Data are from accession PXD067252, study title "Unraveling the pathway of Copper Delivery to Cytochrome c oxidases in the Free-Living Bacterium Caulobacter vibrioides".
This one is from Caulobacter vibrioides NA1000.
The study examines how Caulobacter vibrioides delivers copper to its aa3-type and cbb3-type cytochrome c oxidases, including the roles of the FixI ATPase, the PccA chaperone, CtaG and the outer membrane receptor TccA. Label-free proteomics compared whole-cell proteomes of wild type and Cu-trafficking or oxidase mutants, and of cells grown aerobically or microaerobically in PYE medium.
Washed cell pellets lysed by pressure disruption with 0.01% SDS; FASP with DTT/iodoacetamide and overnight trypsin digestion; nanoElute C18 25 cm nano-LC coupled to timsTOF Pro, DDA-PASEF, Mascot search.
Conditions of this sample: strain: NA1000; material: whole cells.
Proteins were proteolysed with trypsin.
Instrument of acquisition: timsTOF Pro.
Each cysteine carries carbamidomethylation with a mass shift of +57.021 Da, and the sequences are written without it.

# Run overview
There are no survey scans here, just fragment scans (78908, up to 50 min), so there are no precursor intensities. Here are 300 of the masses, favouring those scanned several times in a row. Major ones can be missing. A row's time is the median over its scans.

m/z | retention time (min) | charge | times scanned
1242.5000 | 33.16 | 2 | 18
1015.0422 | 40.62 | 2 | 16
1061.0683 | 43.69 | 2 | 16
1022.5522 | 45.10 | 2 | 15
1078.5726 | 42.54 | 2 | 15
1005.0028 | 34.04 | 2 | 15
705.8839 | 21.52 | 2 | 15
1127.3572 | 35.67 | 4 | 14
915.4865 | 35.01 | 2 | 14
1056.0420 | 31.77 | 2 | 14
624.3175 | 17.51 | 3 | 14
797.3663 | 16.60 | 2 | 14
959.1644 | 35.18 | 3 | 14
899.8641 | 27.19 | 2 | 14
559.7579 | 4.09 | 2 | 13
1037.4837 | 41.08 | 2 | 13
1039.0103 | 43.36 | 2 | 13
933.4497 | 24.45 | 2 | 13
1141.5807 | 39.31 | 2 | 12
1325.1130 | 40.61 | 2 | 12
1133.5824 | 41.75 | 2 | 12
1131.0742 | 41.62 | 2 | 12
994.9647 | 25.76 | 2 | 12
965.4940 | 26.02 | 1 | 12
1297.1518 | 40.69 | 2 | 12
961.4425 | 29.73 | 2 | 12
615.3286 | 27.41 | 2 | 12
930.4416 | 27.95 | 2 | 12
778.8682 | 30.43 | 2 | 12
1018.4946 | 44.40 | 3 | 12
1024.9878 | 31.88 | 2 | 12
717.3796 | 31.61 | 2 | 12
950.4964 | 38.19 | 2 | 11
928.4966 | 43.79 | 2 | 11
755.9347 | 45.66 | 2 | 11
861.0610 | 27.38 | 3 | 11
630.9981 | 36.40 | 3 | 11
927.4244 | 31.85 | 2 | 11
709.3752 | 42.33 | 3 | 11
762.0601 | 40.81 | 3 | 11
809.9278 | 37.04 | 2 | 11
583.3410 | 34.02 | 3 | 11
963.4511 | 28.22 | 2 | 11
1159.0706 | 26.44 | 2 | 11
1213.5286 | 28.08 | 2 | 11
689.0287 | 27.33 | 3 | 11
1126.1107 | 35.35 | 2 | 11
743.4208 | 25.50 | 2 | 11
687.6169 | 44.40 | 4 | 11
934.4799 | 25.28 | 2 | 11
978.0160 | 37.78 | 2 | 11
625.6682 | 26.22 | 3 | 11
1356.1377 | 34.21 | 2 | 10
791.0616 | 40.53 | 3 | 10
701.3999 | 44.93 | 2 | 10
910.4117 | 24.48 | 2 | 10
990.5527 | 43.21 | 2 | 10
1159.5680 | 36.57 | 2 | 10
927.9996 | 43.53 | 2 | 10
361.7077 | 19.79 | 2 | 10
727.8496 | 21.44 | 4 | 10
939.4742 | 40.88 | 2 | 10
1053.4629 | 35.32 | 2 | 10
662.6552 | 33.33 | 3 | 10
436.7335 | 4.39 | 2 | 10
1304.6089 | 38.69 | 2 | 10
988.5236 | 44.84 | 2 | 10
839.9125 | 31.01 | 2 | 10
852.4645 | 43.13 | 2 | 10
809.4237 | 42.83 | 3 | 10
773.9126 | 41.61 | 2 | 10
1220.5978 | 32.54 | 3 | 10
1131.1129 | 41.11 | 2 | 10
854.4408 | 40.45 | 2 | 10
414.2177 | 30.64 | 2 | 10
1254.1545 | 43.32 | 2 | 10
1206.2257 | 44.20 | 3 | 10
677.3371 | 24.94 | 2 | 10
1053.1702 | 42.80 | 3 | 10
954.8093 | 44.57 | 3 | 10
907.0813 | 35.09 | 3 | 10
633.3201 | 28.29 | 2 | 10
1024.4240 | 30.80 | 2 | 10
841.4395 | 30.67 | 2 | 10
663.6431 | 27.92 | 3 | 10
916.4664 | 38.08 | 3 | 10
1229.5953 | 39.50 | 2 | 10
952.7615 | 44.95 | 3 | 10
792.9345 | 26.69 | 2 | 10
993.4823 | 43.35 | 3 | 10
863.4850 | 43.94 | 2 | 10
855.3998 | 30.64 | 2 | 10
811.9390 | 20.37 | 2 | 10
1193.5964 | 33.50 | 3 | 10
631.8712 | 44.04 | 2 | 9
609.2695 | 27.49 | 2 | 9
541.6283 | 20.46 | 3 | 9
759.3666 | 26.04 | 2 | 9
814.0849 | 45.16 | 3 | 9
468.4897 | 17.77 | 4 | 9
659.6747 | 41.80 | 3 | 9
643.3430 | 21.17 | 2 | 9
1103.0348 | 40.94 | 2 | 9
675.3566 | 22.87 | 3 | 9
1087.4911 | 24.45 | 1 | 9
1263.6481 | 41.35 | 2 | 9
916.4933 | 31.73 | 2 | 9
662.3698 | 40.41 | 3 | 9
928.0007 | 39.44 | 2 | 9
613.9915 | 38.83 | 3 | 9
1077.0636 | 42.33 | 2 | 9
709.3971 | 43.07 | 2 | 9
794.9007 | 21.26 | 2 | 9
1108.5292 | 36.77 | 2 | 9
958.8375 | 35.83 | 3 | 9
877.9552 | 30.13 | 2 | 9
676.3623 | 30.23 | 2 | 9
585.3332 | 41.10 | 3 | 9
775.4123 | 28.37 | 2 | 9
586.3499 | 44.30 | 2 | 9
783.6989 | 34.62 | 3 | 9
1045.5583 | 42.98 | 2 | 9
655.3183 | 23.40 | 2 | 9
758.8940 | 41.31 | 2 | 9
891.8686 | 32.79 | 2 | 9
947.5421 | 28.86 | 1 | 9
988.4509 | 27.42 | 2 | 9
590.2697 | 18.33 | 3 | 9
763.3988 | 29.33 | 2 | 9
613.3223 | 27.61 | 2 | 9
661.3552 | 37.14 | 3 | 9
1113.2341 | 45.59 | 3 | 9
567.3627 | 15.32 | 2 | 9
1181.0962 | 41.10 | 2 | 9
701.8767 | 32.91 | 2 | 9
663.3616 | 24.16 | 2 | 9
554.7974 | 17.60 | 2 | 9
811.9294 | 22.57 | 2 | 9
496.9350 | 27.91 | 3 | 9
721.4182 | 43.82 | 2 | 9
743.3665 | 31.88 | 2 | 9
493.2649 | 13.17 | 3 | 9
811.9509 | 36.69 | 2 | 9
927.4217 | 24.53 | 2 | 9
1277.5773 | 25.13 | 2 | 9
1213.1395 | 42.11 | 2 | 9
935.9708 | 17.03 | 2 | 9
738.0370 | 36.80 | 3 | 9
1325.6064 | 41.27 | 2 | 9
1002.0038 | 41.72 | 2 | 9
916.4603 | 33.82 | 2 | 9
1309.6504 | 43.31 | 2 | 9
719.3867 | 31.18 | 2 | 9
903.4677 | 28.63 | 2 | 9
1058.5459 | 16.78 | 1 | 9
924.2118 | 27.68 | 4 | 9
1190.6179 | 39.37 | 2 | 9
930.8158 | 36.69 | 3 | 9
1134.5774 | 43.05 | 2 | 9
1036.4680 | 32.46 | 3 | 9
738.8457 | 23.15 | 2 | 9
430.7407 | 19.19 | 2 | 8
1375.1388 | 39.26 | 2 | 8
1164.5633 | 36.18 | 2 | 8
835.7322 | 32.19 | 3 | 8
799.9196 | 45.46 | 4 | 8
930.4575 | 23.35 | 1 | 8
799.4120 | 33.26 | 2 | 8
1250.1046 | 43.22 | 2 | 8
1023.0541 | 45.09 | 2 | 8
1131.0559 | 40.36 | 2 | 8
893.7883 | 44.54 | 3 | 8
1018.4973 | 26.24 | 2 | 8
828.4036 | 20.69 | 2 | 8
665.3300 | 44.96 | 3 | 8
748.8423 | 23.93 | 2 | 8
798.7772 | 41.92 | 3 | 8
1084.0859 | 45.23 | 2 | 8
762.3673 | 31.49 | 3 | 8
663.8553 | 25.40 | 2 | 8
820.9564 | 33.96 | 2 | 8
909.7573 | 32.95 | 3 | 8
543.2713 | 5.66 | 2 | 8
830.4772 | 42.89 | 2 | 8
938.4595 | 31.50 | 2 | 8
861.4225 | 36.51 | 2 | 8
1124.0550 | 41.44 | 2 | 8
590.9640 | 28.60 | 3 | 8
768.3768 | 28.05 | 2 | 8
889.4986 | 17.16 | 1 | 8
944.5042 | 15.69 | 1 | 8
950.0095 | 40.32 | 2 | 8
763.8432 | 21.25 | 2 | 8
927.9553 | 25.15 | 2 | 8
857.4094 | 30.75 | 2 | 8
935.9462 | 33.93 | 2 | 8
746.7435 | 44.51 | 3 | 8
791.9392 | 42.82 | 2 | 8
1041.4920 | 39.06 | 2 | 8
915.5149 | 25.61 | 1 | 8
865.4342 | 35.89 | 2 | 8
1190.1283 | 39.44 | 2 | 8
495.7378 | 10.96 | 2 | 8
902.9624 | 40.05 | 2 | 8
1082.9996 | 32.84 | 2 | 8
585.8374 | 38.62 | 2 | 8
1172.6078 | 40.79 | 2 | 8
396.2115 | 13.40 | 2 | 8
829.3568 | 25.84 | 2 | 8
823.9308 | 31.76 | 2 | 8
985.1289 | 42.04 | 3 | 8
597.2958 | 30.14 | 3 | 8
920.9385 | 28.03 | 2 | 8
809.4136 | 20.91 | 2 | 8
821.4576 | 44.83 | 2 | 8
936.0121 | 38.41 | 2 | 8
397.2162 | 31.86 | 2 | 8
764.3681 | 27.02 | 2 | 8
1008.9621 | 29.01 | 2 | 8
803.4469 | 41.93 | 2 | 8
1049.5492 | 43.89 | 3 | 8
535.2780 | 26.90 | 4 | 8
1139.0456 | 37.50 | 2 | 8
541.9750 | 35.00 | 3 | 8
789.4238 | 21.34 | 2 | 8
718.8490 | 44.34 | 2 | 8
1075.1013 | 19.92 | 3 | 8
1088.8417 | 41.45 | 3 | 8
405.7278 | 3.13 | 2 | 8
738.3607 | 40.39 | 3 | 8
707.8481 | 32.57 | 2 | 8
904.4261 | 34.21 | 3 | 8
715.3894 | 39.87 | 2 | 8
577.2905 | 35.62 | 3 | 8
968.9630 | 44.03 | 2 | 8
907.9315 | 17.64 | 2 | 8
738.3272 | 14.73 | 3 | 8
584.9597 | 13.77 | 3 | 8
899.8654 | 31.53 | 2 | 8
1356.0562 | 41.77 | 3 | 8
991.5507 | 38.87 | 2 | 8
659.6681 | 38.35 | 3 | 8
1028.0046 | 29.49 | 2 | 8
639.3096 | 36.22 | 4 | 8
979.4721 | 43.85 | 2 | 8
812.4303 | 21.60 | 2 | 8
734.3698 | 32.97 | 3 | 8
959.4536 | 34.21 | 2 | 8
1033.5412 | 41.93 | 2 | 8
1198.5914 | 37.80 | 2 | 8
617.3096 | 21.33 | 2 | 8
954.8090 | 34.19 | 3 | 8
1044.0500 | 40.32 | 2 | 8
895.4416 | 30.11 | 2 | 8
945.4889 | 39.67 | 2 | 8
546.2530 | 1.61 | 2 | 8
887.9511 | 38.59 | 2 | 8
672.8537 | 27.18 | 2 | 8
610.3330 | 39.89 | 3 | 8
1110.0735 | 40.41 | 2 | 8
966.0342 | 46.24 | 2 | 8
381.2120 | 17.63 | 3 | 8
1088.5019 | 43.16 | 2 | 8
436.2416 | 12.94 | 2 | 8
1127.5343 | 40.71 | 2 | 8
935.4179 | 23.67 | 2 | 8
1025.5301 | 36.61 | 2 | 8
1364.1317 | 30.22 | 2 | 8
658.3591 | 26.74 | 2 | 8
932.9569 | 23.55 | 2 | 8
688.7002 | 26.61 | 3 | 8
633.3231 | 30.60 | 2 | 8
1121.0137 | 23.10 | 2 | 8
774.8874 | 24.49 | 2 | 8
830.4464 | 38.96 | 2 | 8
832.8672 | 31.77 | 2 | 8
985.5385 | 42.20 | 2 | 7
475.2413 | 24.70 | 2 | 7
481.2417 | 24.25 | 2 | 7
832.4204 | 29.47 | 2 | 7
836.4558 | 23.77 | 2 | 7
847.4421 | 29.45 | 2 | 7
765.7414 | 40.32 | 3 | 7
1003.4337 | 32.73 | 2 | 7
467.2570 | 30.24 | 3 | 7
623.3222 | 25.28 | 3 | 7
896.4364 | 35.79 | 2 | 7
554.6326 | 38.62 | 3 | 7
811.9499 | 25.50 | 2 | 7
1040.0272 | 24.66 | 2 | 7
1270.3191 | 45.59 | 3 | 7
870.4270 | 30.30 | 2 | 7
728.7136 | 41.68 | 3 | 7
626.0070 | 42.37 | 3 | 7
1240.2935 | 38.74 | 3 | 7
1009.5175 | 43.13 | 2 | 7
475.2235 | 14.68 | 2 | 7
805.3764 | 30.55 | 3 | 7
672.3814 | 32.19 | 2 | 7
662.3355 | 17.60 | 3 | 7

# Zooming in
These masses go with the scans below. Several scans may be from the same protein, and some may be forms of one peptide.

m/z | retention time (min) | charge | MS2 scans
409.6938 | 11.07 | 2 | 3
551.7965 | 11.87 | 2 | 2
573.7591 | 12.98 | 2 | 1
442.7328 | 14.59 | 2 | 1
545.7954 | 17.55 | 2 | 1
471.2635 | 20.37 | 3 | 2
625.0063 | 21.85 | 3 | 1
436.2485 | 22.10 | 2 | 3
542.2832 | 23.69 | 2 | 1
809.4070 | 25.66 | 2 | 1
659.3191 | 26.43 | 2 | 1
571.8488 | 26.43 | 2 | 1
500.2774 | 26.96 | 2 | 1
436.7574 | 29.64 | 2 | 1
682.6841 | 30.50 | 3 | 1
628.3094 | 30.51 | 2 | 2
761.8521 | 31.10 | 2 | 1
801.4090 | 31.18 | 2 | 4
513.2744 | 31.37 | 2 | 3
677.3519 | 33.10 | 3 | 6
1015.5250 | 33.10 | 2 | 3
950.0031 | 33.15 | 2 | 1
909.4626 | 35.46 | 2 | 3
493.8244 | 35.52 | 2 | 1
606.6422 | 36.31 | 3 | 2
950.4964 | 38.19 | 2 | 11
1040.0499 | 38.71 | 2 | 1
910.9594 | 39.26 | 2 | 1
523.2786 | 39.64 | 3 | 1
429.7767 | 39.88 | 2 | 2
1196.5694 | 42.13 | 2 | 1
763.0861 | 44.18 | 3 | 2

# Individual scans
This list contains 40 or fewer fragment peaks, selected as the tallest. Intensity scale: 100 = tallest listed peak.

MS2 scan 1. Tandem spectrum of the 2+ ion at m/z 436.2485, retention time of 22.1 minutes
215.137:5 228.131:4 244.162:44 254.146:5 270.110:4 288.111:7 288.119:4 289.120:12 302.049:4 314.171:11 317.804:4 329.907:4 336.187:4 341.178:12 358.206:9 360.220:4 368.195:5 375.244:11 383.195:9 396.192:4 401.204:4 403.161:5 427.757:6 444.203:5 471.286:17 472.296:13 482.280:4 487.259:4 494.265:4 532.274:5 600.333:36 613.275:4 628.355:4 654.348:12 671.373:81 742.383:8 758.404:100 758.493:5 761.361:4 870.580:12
Peptide candidates:
  LSAELNPK	secure, 99%
Protein: cysteine synthase (CCNA_03740, A0A0H3CE62)
Peaks accounted for:
mz,ion
758.404,y7
671.373,y6
244.162,y2
600.333,y5
471.286,y4
341.178,y3-NH3
654.348,y6-NH3
314.171,AEL internal
358.206,y3
383.195,b4-H2O
254.146,b3-H2O
401.204,b4
336.187,y6 2+
228.131,LN internal
288.119,SAE internal

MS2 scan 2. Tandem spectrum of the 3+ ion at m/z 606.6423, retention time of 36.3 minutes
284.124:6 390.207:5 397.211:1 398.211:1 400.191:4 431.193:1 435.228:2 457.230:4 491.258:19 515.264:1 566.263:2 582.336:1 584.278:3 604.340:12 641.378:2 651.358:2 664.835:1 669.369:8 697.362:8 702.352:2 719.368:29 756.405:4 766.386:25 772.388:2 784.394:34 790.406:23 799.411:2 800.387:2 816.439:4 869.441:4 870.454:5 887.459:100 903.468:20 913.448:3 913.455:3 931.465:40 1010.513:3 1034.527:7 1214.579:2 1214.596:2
Peptide candidates:
  DQRPSISFPADLTSQR	secure, 99%
Protein: Membrane fusion protein (MFP) family protein (rsaE, A0A0H3C6E1)
Peaks accounted for:
mz,ion
887.459,y8
931.465,b8
784.394,b7
719.368,y6
766.386,b7-H2O
790.406,y7
903.468,a8
491.258,y4
604.340,y5
669.369,a6
697.362,b6
1034.527,y9
284.124,PAD internal
390.207,y3
869.441,y8-H2O
400.191,b3
756.405,a7
457.230,b8-H2O 2+
584.278,b5
913.455,b8-H2O
1010.513,b9-H2O
566.263,b5-H2O
435.228,y8-H2O 2+
772.388,y7-H2O
1214.579,b11
397.211,PADL internal
431.193,FPAD internal

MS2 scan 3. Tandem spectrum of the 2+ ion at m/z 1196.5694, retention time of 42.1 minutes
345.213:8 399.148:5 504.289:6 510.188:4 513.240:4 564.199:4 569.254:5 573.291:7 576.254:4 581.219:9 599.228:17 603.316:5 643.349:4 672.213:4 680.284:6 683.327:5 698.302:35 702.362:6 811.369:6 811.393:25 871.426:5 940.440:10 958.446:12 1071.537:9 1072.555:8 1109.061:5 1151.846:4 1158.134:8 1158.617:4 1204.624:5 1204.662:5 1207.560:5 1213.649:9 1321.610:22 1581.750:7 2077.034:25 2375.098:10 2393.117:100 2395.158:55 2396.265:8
Peptide candidates:
  EADPDAVLFINDYNLENNPTK	probable, 90%
Protein: Beta-xylanase (CCNA_03137, A0A0H3CBI1)
Peaks accounted for:
mz,ion
698.302,b7
2077.034,y18
811.393,b8
1321.610,y11
599.228,b6
958.446,b9
940.440,b9-H2O
581.219,b6-H2O
1071.537,b10
345.213,y3
573.291,y5
1581.750,y13
680.284,b7-H2O
1207.560,y10
399.148,ADPD internal
510.188,b5-H2O
643.349,PDAVLF internal

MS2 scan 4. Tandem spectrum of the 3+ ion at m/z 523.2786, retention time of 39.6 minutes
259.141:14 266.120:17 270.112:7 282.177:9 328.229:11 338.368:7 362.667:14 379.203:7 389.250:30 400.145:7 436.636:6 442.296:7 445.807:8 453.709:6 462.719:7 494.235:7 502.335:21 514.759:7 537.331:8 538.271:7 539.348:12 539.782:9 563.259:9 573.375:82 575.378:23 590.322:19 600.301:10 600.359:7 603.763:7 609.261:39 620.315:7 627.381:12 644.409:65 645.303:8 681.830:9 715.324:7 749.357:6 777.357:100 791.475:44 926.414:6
Peptide candidates:
  HQLDDPAFAALLTR	secure, 99%
Protein: Beta-xylanase (CCNA_03137, A0A0H3CBI1)
Peaks accounted for:
mz,ion
777.357,b7
573.375,y5
644.409,y6
791.475,y7
609.261,b5
389.250,y3
502.335,y4
266.120,b2
259.141,y2-NH3
627.381,y6-NH3
494.235,b4
462.719,b8 2+
379.203,b3
749.357,a7
453.709,b8-H2O 2+

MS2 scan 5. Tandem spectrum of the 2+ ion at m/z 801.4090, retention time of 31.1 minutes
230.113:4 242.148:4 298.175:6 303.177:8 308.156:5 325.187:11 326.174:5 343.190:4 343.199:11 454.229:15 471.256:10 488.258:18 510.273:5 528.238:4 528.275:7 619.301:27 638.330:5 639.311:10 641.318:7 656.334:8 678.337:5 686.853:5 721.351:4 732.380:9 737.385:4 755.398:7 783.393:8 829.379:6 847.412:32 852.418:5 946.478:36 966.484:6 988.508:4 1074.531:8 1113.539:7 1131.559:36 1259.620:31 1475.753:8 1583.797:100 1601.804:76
Peptide candidates:
  QTIQGQVDLMNAQR	secure, 99%
Protein: Membrane fusion protein (MFP) family protein (rsaE, A0A0H3C6E1)
Peaks accounted for:
mz,ion
1601.804,p
946.478,y8
1131.559,y10
847.412,y7
1259.620,y11
619.301,y5
488.258,y4
454.229,b4-NH3
325.187,b3-H2O
343.199,b3
471.256,b4
639.311,b6-NH3
732.380,y6
303.177,y2
656.334,b6
1074.531,y9
1113.539,y10-H2O
755.398,b7
528.275,b5
966.484,b9-NH3
852.418,b8-H2O
678.337,y12-NH3 2+
510.273,b5-H2O
326.174,b3-NH3
638.330,b6-H2O
686.853,y12 2+
242.148,IQ internal
737.385,y13 2+
230.113,b2

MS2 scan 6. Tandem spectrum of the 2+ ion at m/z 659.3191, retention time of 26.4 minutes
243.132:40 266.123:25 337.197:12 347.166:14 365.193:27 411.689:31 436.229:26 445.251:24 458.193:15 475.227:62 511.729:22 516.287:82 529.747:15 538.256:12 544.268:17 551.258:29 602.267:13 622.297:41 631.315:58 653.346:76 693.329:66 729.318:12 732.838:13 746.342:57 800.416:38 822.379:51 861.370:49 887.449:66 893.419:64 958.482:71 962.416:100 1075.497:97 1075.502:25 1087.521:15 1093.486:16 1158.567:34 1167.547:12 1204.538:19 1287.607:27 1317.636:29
Peptide candidates:
  IEITDDGVGQDR	secure, 99%
Protein: Photosensory histidine protein kinase LovK (lovK, A0A0H3C379)
Peaks accounted for:
mz,ion
962.416,y9
475.227,y4
631.315,y6
746.342,y7
861.370,y8
243.132,b2
1075.502,y10
1204.538,y11
529.747,y10-NH3 2+
458.193,y4-NH3
729.318,y7-NH3
538.256,y10 2+

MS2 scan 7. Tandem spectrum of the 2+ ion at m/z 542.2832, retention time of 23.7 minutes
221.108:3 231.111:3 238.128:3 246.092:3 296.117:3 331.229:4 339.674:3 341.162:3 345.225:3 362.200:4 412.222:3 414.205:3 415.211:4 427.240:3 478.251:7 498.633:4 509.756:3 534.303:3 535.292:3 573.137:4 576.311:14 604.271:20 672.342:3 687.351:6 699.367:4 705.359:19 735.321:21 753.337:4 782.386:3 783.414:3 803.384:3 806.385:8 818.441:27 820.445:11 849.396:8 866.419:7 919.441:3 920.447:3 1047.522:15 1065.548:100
Peptide candidates:
  QHLEGGMLAK	secure, 99%
Protein: Membrane fusion protein (MFP) family protein (rsaE, A0A0H3C6E1)
Peaks accounted for:
mz,ion
818.441,y8
735.321,b7-H2O
705.359,y7
576.311,y6
849.396,b8-NH3
866.419,b8
478.251,y9 2+
687.351,y7-H2O
753.337,b7
331.229,y3
920.447,b9-NH3
919.441,b9-H2O
246.092,GGM internal
238.128,a2

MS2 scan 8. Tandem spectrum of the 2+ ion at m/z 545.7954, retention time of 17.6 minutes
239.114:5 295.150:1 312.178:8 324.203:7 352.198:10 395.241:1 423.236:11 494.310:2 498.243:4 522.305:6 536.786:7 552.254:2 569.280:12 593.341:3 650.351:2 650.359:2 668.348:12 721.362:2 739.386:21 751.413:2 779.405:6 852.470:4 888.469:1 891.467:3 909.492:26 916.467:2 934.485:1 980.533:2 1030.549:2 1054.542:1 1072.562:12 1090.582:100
Peptide candidates: no confident match

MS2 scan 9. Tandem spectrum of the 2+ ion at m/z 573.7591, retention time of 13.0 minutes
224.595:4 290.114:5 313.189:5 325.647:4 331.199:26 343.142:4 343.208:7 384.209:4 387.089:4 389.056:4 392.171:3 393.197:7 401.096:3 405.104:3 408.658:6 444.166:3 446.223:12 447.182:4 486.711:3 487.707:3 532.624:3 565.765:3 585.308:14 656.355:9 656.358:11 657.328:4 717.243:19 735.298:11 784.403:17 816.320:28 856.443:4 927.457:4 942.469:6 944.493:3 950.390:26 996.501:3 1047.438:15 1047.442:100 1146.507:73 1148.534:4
Peptide candidates:
  VPSQCEDPSK	secure, 99%
Protein: Uncharacterized protein (CCNA_00478, A0A0H3C6Y3)
Peaks accounted for:
mz,ion
1047.442,y9
1146.507,p
816.320,b7
950.390,y8
331.199,y3
446.223,y4
735.298,y6
313.189,y3-H2O

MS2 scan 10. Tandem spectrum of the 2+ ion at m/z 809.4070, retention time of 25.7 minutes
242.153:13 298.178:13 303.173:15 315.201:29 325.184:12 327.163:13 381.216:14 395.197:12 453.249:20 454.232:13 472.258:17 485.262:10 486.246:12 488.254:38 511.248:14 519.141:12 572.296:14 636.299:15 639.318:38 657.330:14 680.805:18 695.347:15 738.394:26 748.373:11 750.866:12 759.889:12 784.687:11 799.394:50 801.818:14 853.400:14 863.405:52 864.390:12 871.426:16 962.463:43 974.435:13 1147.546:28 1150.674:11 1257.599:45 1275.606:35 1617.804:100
Compared with scan 5, this peptide measures about 16.00 Da heavier. The peaks in common include that scan's y2 and y4. Moved by the same mass: that scan's y6 to 748.373, y7 to 863.405, y8 to 962.463, y10 to 1147.546, y11 to 1275.606.
Peptide candidates:
  QTIQGQVDLM[Oxidation]NAQR	secure, 99%
Protein: Membrane fusion protein (MFP) family protein (rsaE, A0A0H3C6E1)
Peaks accounted for:
mz,ion
863.405,y7
1257.599,y11-H2O
962.463,y8
488.254,y4
1275.606,y11
315.201,a3
1147.546,y10
453.249,b4-H2O
303.173,y2
853.400,b8-NH3
511.248,b5-NH3
454.232,b4-NH3
325.184,b3-H2O
748.373,y6

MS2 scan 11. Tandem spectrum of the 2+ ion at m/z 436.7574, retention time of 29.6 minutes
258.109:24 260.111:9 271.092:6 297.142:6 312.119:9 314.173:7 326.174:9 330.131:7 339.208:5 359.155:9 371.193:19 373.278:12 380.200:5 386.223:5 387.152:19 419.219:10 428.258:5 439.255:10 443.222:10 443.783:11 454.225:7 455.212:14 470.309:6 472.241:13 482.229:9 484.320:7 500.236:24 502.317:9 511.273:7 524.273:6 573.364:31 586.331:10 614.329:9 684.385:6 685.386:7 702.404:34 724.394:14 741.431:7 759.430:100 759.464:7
Peptide candidates:
  LGEAELLK	secure, 99%
Protein: Lipoprotein (CCNA_03168, A0A0H3CE45)
Peaks accounted for:
mz,ion
759.430,y7
702.404,y6
573.364,y5
500.236,b5
258.109,GEA internal
371.193,b4
387.152,GEAE internal
472.241,a5
373.278,y3
312.119,EAE-H2O internal
482.229,b5-H2O
502.317,y4
314.173,AEL internal
330.131,EAE internal
484.320,y4-H2O
685.386,y6-NH3
684.385,y6-H2O

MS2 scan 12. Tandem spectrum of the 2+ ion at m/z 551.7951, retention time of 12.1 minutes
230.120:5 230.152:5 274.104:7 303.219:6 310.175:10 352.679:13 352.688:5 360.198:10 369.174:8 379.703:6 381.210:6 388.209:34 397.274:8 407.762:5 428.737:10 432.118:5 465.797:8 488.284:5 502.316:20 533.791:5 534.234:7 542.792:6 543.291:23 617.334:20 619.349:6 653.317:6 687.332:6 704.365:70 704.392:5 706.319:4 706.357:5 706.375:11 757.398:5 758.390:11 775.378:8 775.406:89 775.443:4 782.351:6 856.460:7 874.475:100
Peptide candidates:
  EVVASDAQKR	secure, 99%
Protein: Membrane fusion protein (MFP) family protein (rsaE, A0A0H3C6E1)
Peaks accounted for:
mz,ion
874.475,y8
775.406,y7
704.365,y6
388.209,y7 2+
543.291,p-NH3 2+
502.316,y4
617.334,y5
758.390,y7-NH3
310.175,b3-H2O
428.737,y8-H2O 2+
274.104,ASD internal
856.460,y8-H2O
687.332,y6-NH3
303.219,y2
542.792,p-H2O 2+
381.210,b4-H2O
757.398,y7-H2O
352.688,y6 2+

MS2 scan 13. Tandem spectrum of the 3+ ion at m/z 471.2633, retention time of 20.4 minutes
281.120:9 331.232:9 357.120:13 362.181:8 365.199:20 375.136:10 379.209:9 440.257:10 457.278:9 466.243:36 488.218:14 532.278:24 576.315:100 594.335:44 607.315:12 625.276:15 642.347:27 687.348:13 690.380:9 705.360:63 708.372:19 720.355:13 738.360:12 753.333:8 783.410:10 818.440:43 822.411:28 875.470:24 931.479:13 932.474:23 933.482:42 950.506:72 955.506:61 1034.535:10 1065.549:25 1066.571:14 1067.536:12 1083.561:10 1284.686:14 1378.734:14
Compared with scan 7, the neutral mass is about 328.22 Da heavier. Shared peaks include scan 7's y3, y6, y7 and y8. Shifted by that mass, divided by the ion's charge: that scan's y9 2+ to 642.347 (y12 2+ here).
Peptide candidates:
  KTVQHLEGGMLAK	secure, 99%
Protein: Membrane fusion protein (MFP) family protein (rsaE, A0A0H3C6E1)
Peaks accounted for:
mz,ion
576.315,y6
950.506,b9
705.360,y7
955.506,y9
594.335,b5
818.440,y8
933.482,b9-NH3
466.243,TVQH internal
642.347,y12 2+
1065.549,y10-H2O
875.470,b8-H2O
532.278,b10-H2O 2+
687.348,y7-H2O
1083.561,y10
440.257,b4-NH3
375.136,EGGM internal
379.209,QHL internal
331.232,y3
457.278,b4
690.380,b6-NH3

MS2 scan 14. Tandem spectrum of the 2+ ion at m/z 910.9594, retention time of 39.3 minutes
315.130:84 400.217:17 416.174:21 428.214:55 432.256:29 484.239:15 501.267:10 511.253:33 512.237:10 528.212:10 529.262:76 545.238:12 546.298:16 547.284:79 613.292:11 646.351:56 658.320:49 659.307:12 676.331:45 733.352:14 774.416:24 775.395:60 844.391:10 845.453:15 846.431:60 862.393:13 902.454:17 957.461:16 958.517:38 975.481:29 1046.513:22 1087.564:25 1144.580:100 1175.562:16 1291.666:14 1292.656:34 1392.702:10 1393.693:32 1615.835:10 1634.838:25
Peptide candidates:
  GEQITFGELAEVNGTVR isolated at M+1	probable, 90%
Protein: Protein translocase subunit SecD (secD, A0A0H3C9Q4)
Peaks accounted for:
mz,ion
1144.580,y11
315.130,b3
529.262,b5
428.214,b4
658.320,b6-H2O
676.331,b6
958.517,y9
511.253,b5-H2O
1393.693,y13 isotope
432.256,y4
975.481,b9
1087.564,y10
774.416,y7
1046.513,b10
400.217,a4
1175.562,b11
546.298,y5
957.461,b9-H2O
845.453,y8
733.352,b7
1291.666,y12
862.393,b8
659.307,b6-NH3
844.391,b8-H2O
501.267,a5
1392.702,y13
1615.835,y15-H2O
512.237,b5-NH3

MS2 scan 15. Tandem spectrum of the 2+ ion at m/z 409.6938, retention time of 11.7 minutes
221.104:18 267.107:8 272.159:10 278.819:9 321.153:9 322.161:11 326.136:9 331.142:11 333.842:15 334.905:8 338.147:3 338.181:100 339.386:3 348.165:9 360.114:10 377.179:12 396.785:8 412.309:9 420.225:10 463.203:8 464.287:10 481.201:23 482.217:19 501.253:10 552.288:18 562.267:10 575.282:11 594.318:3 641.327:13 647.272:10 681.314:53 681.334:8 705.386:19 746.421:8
Peptide candidates: no confident match

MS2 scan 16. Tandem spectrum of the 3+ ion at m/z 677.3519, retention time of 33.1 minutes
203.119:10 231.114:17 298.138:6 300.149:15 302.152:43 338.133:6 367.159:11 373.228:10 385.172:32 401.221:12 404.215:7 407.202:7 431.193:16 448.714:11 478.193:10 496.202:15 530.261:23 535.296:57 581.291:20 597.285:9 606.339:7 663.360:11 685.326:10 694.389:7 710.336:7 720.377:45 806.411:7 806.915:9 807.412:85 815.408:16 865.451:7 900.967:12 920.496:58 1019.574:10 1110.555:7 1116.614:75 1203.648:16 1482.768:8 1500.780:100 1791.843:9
Peptide candidates:
  MVAVEPEASPVLSGGAPGPHK	secure, 99%
Protein: cysteine synthase (CCNA_03740, A0A0H3CE62)
Peaks accounted for:
mz,ion
1500.780,y16
807.412,y9
1116.614,y12
920.496,y10
535.296,y5
720.377,y8
302.152,b3
385.172,PEAS internal
530.261,b5
581.291,PEASPV internal
231.114,b2
1203.648,y13
815.408,y17 2+
401.221,b4
663.360,y7
203.119,a2
373.228,a4
1019.574,y11
806.915,y17-NH3 2+
1482.768,y16-H2O
606.339,y6
404.215,y9 2+
1110.555,b11
806.411,y17-H2O 2+
298.138,PEA internal

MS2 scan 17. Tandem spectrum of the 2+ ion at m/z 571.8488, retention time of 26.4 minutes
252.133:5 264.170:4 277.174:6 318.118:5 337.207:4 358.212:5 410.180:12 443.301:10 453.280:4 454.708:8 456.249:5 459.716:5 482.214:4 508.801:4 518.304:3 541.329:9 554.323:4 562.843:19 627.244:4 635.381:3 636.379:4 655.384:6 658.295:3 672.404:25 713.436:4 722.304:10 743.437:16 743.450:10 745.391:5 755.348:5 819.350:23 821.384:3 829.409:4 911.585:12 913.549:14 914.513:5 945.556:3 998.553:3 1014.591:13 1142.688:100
Peptide candidates:
  KTGLAPLSVTR	probable, 90%
Protein: NagC-family transcriptional regulator (CCNA_01870, A0A0H3C8D7)
Peaks accounted for:
mz,ion
1142.688,p
672.404,y6
562.843,p-H2O 2+
743.437,y7
913.549,y9
1014.591,y10
655.384,y6-NH3
358.212,y3-NH3
453.280,b5-H2O

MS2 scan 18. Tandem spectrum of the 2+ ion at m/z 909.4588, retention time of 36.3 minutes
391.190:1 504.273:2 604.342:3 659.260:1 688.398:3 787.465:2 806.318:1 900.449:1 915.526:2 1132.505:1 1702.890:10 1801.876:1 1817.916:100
Peptide candidates:
  DQRPSISFPADLTSQR	uncertain, 60%
Protein: Membrane fusion protein (MFP) family protein (rsaE, A0A0H3C6E1), if the peptide is right
Peaks accounted for:
mz,ion
1817.916,p
1702.890,y15
604.342,y5
900.449,p-H2O 2+
Probable co-eluting peptide: STGDTGSAEVQVAILSER, 2+, precursor 910.45. Ions: y3 391.190, y6 688.398, y7 787.465, b9 806.318, y8 915.526, b12 1132.505

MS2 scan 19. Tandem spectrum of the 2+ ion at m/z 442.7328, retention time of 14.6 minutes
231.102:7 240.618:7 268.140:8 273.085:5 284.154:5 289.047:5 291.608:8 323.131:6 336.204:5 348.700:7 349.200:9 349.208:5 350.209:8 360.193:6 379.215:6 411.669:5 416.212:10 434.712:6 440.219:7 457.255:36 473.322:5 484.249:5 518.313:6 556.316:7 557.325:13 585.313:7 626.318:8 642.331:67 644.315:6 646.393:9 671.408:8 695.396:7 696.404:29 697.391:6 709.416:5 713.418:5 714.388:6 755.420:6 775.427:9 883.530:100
Peptide candidates:
  ELGQPNAR	secure, 99%
Protein: Lipoprotein (CCNA_03168, A0A0H3CE45)
Peaks accounted for:
mz,ion
642.331,y6
457.255,y4
440.219,y4-NH3
585.313,y5
360.193,y3
755.420,y7

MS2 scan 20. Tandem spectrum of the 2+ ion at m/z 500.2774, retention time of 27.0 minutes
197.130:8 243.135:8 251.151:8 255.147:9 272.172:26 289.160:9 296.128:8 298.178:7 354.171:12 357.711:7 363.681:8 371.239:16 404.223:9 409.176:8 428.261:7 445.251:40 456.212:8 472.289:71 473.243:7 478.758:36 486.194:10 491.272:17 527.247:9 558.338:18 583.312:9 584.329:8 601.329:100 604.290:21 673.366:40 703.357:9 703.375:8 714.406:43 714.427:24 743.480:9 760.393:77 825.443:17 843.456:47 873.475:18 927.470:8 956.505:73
Peptide candidates:
  GVEIETVPR	secure, 99%
Protein: Lipoprotein (CCNA_03168, A0A0H3CE45)
Peaks accounted for:
mz,ion
601.329,y5
472.289,y4
843.456,y7
714.406,y6
272.172,y2
491.272,p-H2O 2+
825.443,b8
371.239,y3
583.312,y5-H2O
255.147,y2-NH3
243.135,EI internal
197.130,VP internal
357.711,y6 2+
298.178,TVP internal

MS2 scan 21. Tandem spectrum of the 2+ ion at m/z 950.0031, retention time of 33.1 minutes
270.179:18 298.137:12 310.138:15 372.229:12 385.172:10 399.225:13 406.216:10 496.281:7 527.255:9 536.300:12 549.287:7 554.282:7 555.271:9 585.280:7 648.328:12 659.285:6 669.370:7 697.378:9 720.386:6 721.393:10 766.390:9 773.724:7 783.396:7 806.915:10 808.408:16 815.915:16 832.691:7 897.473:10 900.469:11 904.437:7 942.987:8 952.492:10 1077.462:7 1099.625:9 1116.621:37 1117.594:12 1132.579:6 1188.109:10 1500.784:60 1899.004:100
Relative to scan 16, this peptide measures about 131.04 Da lighter. Recurring here: scan 16's y8, y12 and y16. Shifted by that mass: scan 16's b4 to 270.179 (b3 here), b5 to 399.225 (b4 here).
Peptide candidates:
  VAVEPEASPVLSGGAPGPHK	probable, 90%
Protein: cysteine synthase (CCNA_03740, A0A0H3CE62)
Peaks accounted for:
mz,ion
1899.004,p
1500.784,y16
1116.621,y12
270.179,b3
399.225,b4
900.469,y19 2+
385.172,PEAS internal
806.915,y17-NH3 2+
496.281,b5
783.396,b8
720.386,y8

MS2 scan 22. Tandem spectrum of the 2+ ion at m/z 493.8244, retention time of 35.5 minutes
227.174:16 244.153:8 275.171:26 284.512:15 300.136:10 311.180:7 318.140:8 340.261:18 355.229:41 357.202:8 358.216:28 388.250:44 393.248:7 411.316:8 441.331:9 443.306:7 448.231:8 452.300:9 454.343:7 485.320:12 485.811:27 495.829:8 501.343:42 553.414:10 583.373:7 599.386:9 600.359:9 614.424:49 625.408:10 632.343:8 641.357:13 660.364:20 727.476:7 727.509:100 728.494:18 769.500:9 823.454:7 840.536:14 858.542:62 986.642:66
Peptide candidates:
  KMLLLLGAK	secure, 99%
Protein: cysteine synthase (CCNA_03740, A0A0H3CE62)
Peaks accounted for:
mz,ion
727.509,y7
986.642,p
858.542,y8
614.424,y6
388.250,y4
501.343,y5
358.216,MLL internal
275.171,y3
340.261,LLL internal
227.174,LL internal
840.536,b8
485.320,p-NH3 2+
769.500,b7
599.386,b5

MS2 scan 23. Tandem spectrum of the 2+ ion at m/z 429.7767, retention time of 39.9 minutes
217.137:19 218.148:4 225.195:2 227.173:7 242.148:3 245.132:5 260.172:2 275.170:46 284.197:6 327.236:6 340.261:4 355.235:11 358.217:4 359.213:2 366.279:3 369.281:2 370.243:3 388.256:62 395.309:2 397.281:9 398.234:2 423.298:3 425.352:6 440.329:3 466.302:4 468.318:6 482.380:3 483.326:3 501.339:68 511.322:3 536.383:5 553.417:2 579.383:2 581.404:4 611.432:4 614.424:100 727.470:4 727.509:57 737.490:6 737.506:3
Compared with scan 22, the neutral mass is about 128.10 Da lighter. Recurring here: scan 22's y3, y4, y5, y6 and y7.
Peptide candidates:
  MLLLLGAK	secure, 99%
Protein: cysteine synthase (CCNA_03740, A0A0H3CE62)
Peaks accounted for:
mz,ion
614.424,y6
501.339,y5
388.256,y4
727.509,y7
275.170,y3
217.137,a2
355.235,LLGA internal
397.281,LLLG internal
227.173,LL internal
284.197,LLG internal
245.132,b2
358.217,b3
340.261,LLL internal
218.148,y2
242.148,LGA internal
370.243,y4-H2O

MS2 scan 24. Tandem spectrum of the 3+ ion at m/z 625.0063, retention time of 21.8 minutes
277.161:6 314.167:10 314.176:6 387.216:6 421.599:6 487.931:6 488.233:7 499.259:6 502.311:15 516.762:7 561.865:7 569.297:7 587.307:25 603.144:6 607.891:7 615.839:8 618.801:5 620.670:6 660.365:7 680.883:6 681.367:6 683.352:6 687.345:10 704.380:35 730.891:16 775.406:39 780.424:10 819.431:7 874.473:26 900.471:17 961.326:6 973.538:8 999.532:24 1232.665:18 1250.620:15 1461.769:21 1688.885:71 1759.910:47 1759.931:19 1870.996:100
Compared with scan 12, the neutral mass is about 770.42 Da heavier. Recurring here: scan 12's y4, y6, y7 and y8.
Peptide candidates:
  LAEVTEKEVVASDAQKR	secure, 99%
Protein: Membrane fusion protein (MFP) family protein (rsaE, A0A0H3C6E1)
Peaks accounted for:
mz,ion
1688.885,y15
1759.910,y16
775.406,y7
704.380,y6
874.473,y8
587.307,y16 3+
999.532,b9
900.471,b8
730.891,y13 2+
502.311,y4
687.345,y6-NH3
314.167,b3
780.424,y14 2+
615.839,y11 2+
973.538,y9
488.233,TEKE internal

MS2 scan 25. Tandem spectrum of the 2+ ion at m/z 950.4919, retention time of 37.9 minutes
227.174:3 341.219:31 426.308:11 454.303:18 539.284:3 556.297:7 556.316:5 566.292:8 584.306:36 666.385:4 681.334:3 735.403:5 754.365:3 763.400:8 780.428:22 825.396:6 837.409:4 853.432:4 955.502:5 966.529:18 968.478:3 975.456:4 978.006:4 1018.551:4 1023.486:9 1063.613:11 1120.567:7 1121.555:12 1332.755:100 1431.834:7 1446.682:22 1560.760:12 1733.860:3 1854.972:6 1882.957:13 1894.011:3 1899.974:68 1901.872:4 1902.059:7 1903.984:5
Peptide candidates:
  LLNLPDNPPTAYDETVK	secure, 99%
Protein: Lipoprotein (CCNA_03168, A0A0H3CE45)
Peaks accounted for:
mz,ion
1899.974,p
341.219,b3
780.428,b7
1446.682,y13
454.303,b4
426.308,a4
763.400,b7-NH3
1120.567,y10
825.396,y7
666.385,b6
837.409,y15 2+
227.174,b2
754.365,y6

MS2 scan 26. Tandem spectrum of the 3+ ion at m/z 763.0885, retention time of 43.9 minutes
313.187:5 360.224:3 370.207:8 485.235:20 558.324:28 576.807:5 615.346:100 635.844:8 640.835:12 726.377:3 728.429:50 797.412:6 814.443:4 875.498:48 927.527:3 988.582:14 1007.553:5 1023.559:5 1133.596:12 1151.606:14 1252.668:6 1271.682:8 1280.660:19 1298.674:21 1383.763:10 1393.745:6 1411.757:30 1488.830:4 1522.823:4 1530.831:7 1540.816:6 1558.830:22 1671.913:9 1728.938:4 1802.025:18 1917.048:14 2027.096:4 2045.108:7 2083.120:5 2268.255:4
Peptide candidates:
  AGLQDPSKPIGSFLFLGPTGVGK isolated at M+1	probable, 90%
Protein: Chaperone protein ClpB (clpB, Q9A9T4)
Peaks accounted for:
mz,ion
615.346,y7
728.429,y8
875.498,y9
1411.757,b14
558.324,y6
1558.830,b15
1298.674,b13
485.235,b5
1280.660,b13-H2O
1802.025,y18
988.582,y10
1917.048,y19
1151.606,b12
1133.596,b12-H2O
640.835,b13-H2O 2+
1383.763,a14
1671.913,b16
370.207,b4
1530.831,a15
2045.108,y20
1393.745,b14-H2O
797.412,b8
1540.816,b15-H2O
1007.553,b10
2083.120,b21
313.187,PSK internal
1728.938,b17
2027.096,y20-H2O
360.224,y4

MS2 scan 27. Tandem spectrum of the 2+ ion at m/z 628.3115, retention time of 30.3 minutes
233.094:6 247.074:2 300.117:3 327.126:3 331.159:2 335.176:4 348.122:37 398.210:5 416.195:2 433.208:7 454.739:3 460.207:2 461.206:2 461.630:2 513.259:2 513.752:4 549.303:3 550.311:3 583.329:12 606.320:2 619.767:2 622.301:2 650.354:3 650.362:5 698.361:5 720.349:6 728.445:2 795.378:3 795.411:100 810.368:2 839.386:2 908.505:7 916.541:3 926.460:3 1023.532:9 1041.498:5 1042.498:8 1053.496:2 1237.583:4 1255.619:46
Peptide candidates:
  TMDIPDSLAHR	secure, 99%
Protein: Tryptophan halogenase (CCNA_01054, A0A0H3C8I7)
Peaks accounted for:
mz,ion
795.411,y7
348.122,b3
583.329,y5
1023.532,y9
433.208,a4
908.505,y8
233.094,b2
398.210,y7 2+
698.361,y6
300.117,PDS internal
247.074,MD internal
461.206,b4
Probable co-eluting peptide: SKDEFTTLMGK, 2+, precursor 628.81. Ions: b3 331.159, y3 335.176, b4 460.207, y5 549.303, y6 650.354, y8 926.460, y9 1041.498, b9 1053.496

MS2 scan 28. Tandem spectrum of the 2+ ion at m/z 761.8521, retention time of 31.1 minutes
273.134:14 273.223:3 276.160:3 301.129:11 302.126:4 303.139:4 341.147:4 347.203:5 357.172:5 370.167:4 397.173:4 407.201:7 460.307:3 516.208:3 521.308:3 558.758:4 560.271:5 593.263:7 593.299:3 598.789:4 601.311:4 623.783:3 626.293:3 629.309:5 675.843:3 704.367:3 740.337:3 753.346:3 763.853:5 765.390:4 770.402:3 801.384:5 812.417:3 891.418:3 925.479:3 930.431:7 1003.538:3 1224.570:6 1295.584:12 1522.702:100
Peptide candidates:
  HYSQITAEWEMK	secure, 99%
Protein: Beta-xylanase (CCNA_03137, A0A0H3CBI1)
Peaks accounted for:
mz,ion
1522.702,p
273.134,a2
301.129,b2
407.201,y3
930.431,b8
801.384,b7
629.309,b5
357.172,b6-NH3 2+
601.311,a5
558.758,b9 2+
397.173,y6 2+
753.346,p-NH3 2+
516.208,AEWE internal

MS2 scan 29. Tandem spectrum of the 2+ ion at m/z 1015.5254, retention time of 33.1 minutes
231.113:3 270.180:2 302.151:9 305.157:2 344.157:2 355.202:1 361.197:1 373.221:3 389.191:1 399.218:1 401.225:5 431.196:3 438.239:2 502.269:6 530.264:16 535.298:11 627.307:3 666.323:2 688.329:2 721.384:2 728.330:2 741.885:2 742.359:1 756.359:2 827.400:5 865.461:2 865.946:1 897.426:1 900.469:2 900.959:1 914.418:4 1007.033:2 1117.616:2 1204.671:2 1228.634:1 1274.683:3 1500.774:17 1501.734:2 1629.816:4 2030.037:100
Same neutral mass as scan 16, at another charge and at about the same time. Recurring here: scan 16's b2, b3, b4, b5, y5 and y16.
Peptide candidates:
  MVAVEPEASPVLSGGAPGPHK	secure, 99%
Protein: cysteine synthase (CCNA_03740, A0A0H3CE62)
Peaks accounted for:
mz,ion
2030.037,p
1500.774,y16
530.264,b5
535.298,y5
302.151,b3
502.269,a5
827.400,b8
401.225,b4
1629.816,y17
914.418,b9
1274.683,y14
231.113,b2
627.307,b6
900.469,y19 2+
438.239,y4
270.180,VAV internal
756.359,b7
741.885,y16-H2O 2+
389.191,PGPH internal

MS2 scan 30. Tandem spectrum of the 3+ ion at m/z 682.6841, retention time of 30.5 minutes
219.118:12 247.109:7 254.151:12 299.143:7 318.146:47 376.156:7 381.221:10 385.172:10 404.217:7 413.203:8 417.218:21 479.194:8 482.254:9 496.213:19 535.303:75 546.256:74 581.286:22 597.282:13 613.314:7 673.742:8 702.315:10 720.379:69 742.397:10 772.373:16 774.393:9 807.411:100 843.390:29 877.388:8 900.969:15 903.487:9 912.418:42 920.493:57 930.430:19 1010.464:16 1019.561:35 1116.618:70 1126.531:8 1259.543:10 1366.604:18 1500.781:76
Relative to scan 29, this peptide measures about 15.99 Da heavier. Recurring here: that scan's y5 and y16. Moved by the same mass: that scan's b2 to 247.109, b3 to 318.146, b4 to 417.218, b5 to 546.256, b8 to 843.390.
Peptide candidates:
  M[Oxidation]VAVEPEASPVLSGGAPGPHK	secure, 99%
Protein: cysteine synthase (CCNA_03740, A0A0H3CE62)
Peaks accounted for:
mz,ion
807.411,y9
1500.781,y16
535.303,y5
546.256,b5
1116.618,y12
720.379,y8
920.493,y10
318.146,b3
912.418,b9-H2O
1019.561,y11
843.390,b8
417.218,b4
930.430,b9
254.151,b3-CH4SO
219.118,a2
381.221,y3
385.172,PEAS internal
1126.531,b11
247.109,b2
404.217,y9 2+

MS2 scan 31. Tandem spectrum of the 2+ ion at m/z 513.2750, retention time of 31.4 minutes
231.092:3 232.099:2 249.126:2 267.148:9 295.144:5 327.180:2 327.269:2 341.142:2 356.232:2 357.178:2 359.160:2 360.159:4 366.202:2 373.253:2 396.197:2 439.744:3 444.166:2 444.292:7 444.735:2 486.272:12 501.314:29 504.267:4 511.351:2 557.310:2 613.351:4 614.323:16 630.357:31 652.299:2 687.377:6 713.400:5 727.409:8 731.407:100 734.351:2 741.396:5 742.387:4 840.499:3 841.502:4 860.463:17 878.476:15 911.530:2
Peptide candidates:
  FFTEGAVVR	secure, 99%
Protein: Membrane fusion protein (MFP) family protein (rsaE, A0A0H3C6E1)
Peaks accounted for:
mz,ion
731.407,y7
630.357,y6
501.314,y5
860.463,y8-H2O
878.476,y8
267.148,a2
444.292,y4
295.144,b2
713.400,y7-H2O
504.267,p-H2O 2+
439.744,y8 2+
373.253,y3
366.202,y7 2+
249.126,FT internal
356.232,y3-NH3
357.178,EGAV internal
734.351,b7-H2O
396.197,b3
Probable co-eluting peptide: IALIGAPNAGK, 2+, precursor 512.81. Ions: y7 614.323, y8 727.409, y9 840.499, y10 911.530

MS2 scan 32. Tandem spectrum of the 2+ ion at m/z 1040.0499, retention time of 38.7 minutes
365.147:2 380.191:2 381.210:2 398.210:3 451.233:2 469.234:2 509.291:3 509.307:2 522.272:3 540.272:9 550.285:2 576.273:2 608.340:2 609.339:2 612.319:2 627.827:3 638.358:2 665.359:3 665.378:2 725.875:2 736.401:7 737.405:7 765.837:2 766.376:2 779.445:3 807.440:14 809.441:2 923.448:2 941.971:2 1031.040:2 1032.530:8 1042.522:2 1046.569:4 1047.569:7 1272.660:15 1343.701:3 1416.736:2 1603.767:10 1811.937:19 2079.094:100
Peptide candidates:
  PVAPAASAAAPEPPPFNIYAK	probable, 90%
Protein: Lipoprotein (CCNA_03168, A0A0H3CE45)
Peaks accounted for:
mz,ion
2079.094,p
1811.937,y18
1272.660,y11
807.440,b10
736.401,b9
1046.569,y9
1343.701,y12
627.827,y11-H2O 2+
665.359,b8
779.445,a10
1031.040,p-H2O 2+
381.210,y3
608.340,y5

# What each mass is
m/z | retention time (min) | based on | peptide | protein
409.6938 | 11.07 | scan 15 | unlabelled | -
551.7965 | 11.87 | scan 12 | EVVASDAQKR | rsaE
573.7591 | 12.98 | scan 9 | VPSQCEDPSK | Uncharacterized protein (A0A0H3C6Y3)
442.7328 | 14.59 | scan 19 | ELGQPNAR | Lipoprotein (A0A0H3CE45)
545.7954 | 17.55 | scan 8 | unlabelled | -
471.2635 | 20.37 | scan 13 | KTVQHLEGGMLAK | rsaE
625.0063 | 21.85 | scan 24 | LAEVTEKEVVASDAQKR | rsaE
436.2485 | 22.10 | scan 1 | LSAELNPK | cysteine synthase (A0A0H3CE62)
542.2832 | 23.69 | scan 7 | QHLEGGMLAK | rsaE
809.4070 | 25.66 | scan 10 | QTIQGQVDLM[Oxidation]NAQR | rsaE
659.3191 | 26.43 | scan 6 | IEITDDGVGQDR | lovK
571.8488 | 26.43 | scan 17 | KTGLAPLSVTR | NagC-family transcriptional regulator (A0A0H3C8D7)
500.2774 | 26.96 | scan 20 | GVEIETVPR | Lipoprotein (A0A0H3CE45)
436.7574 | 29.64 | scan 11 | LGEAELLK | Lipoprotein (A0A0H3CE45)
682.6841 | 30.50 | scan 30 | M[Oxidation]VAVEPEASPVLSGGAPGPHK | cysteine synthase (A0A0H3CE62)
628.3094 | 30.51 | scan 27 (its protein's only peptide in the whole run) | TMDIPDSLAHR | Tryptophan halogenase (A0A0H3C8I7) (rests on one peptide)
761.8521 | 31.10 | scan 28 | HYSQITAEWEMK | Beta-xylanase (A0A0H3CBI1)
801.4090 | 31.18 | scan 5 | QTIQGQVDLMNAQR | rsaE
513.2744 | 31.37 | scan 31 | FFTEGAVVR | rsaE
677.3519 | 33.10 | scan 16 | MVAVEPEASPVLSGGAPGPHK | cysteine synthase (A0A0H3CE62)
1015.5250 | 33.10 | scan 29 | MVAVEPEASPVLSGGAPGPHK | cysteine synthase (A0A0H3CE62)
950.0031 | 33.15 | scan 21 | VAVEPEASPVLSGGAPGPHK | cysteine synthase (A0A0H3CE62)
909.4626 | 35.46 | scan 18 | DQRPSISFPADLTSQR (uncertain) | rsaE, if the peptide is right
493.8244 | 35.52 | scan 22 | KMLLLLGAK | cysteine synthase (A0A0H3CE62)
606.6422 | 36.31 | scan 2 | DQRPSISFPADLTSQR | rsaE
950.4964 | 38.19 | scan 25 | LLNLPDNPPTAYDETVK | Lipoprotein (A0A0H3CE45)
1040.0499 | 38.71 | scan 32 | PVAPAASAAAPEPPPFNIYAK | Lipoprotein (A0A0H3CE45)
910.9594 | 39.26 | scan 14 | GEQITFGELAEVNGTVR isolated at M+1 | secD
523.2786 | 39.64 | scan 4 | HQLDDPAFAALLTR | Beta-xylanase (A0A0H3CBI1)
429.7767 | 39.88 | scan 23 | MLLLLGAK | cysteine synthase (A0A0H3CE62)
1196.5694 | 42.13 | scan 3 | EADPDAVLFINDYNLENNPTK | Beta-xylanase (A0A0H3CBI1)
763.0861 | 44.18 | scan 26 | AGLQDPSKPIGSFLFLGPTGVGK isolated at M+1 | clpB

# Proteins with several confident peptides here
- Scans 1, 16, 21, 22, 23, 29 and 30: 5 peptides of cysteine synthase (CCNA_03740, A0A0H3CE62). These scans cover residues 40-47, 124-132 and 219-239 of its 328 residues.
- Scans 2, 5, 7, 10, 12, 13, 24 and 31: 7 peptides of Membrane fusion protein (MFP) family protein (rsaE, A0A0H3C6E1). These scans cover residues 57-69, 118-133, 154-167, 269-285 and 301-309 of its 436 residues. Scan 18 may belong here too.
- Scans 3, 4 and 28: 3 peptides of Beta-xylanase (CCNA_03137, A0A0H3CBI1). These scans cover residues 48-73 and 188-208 of its 352 residues.
- Scans 11, 19, 20, 25 and 32: 5 peptides of Lipoprotein (CCNA_03168, A0A0H3CE45). These scans cover residues 39-59, 65-80, 145-153 and 259-275 of its 283 residues.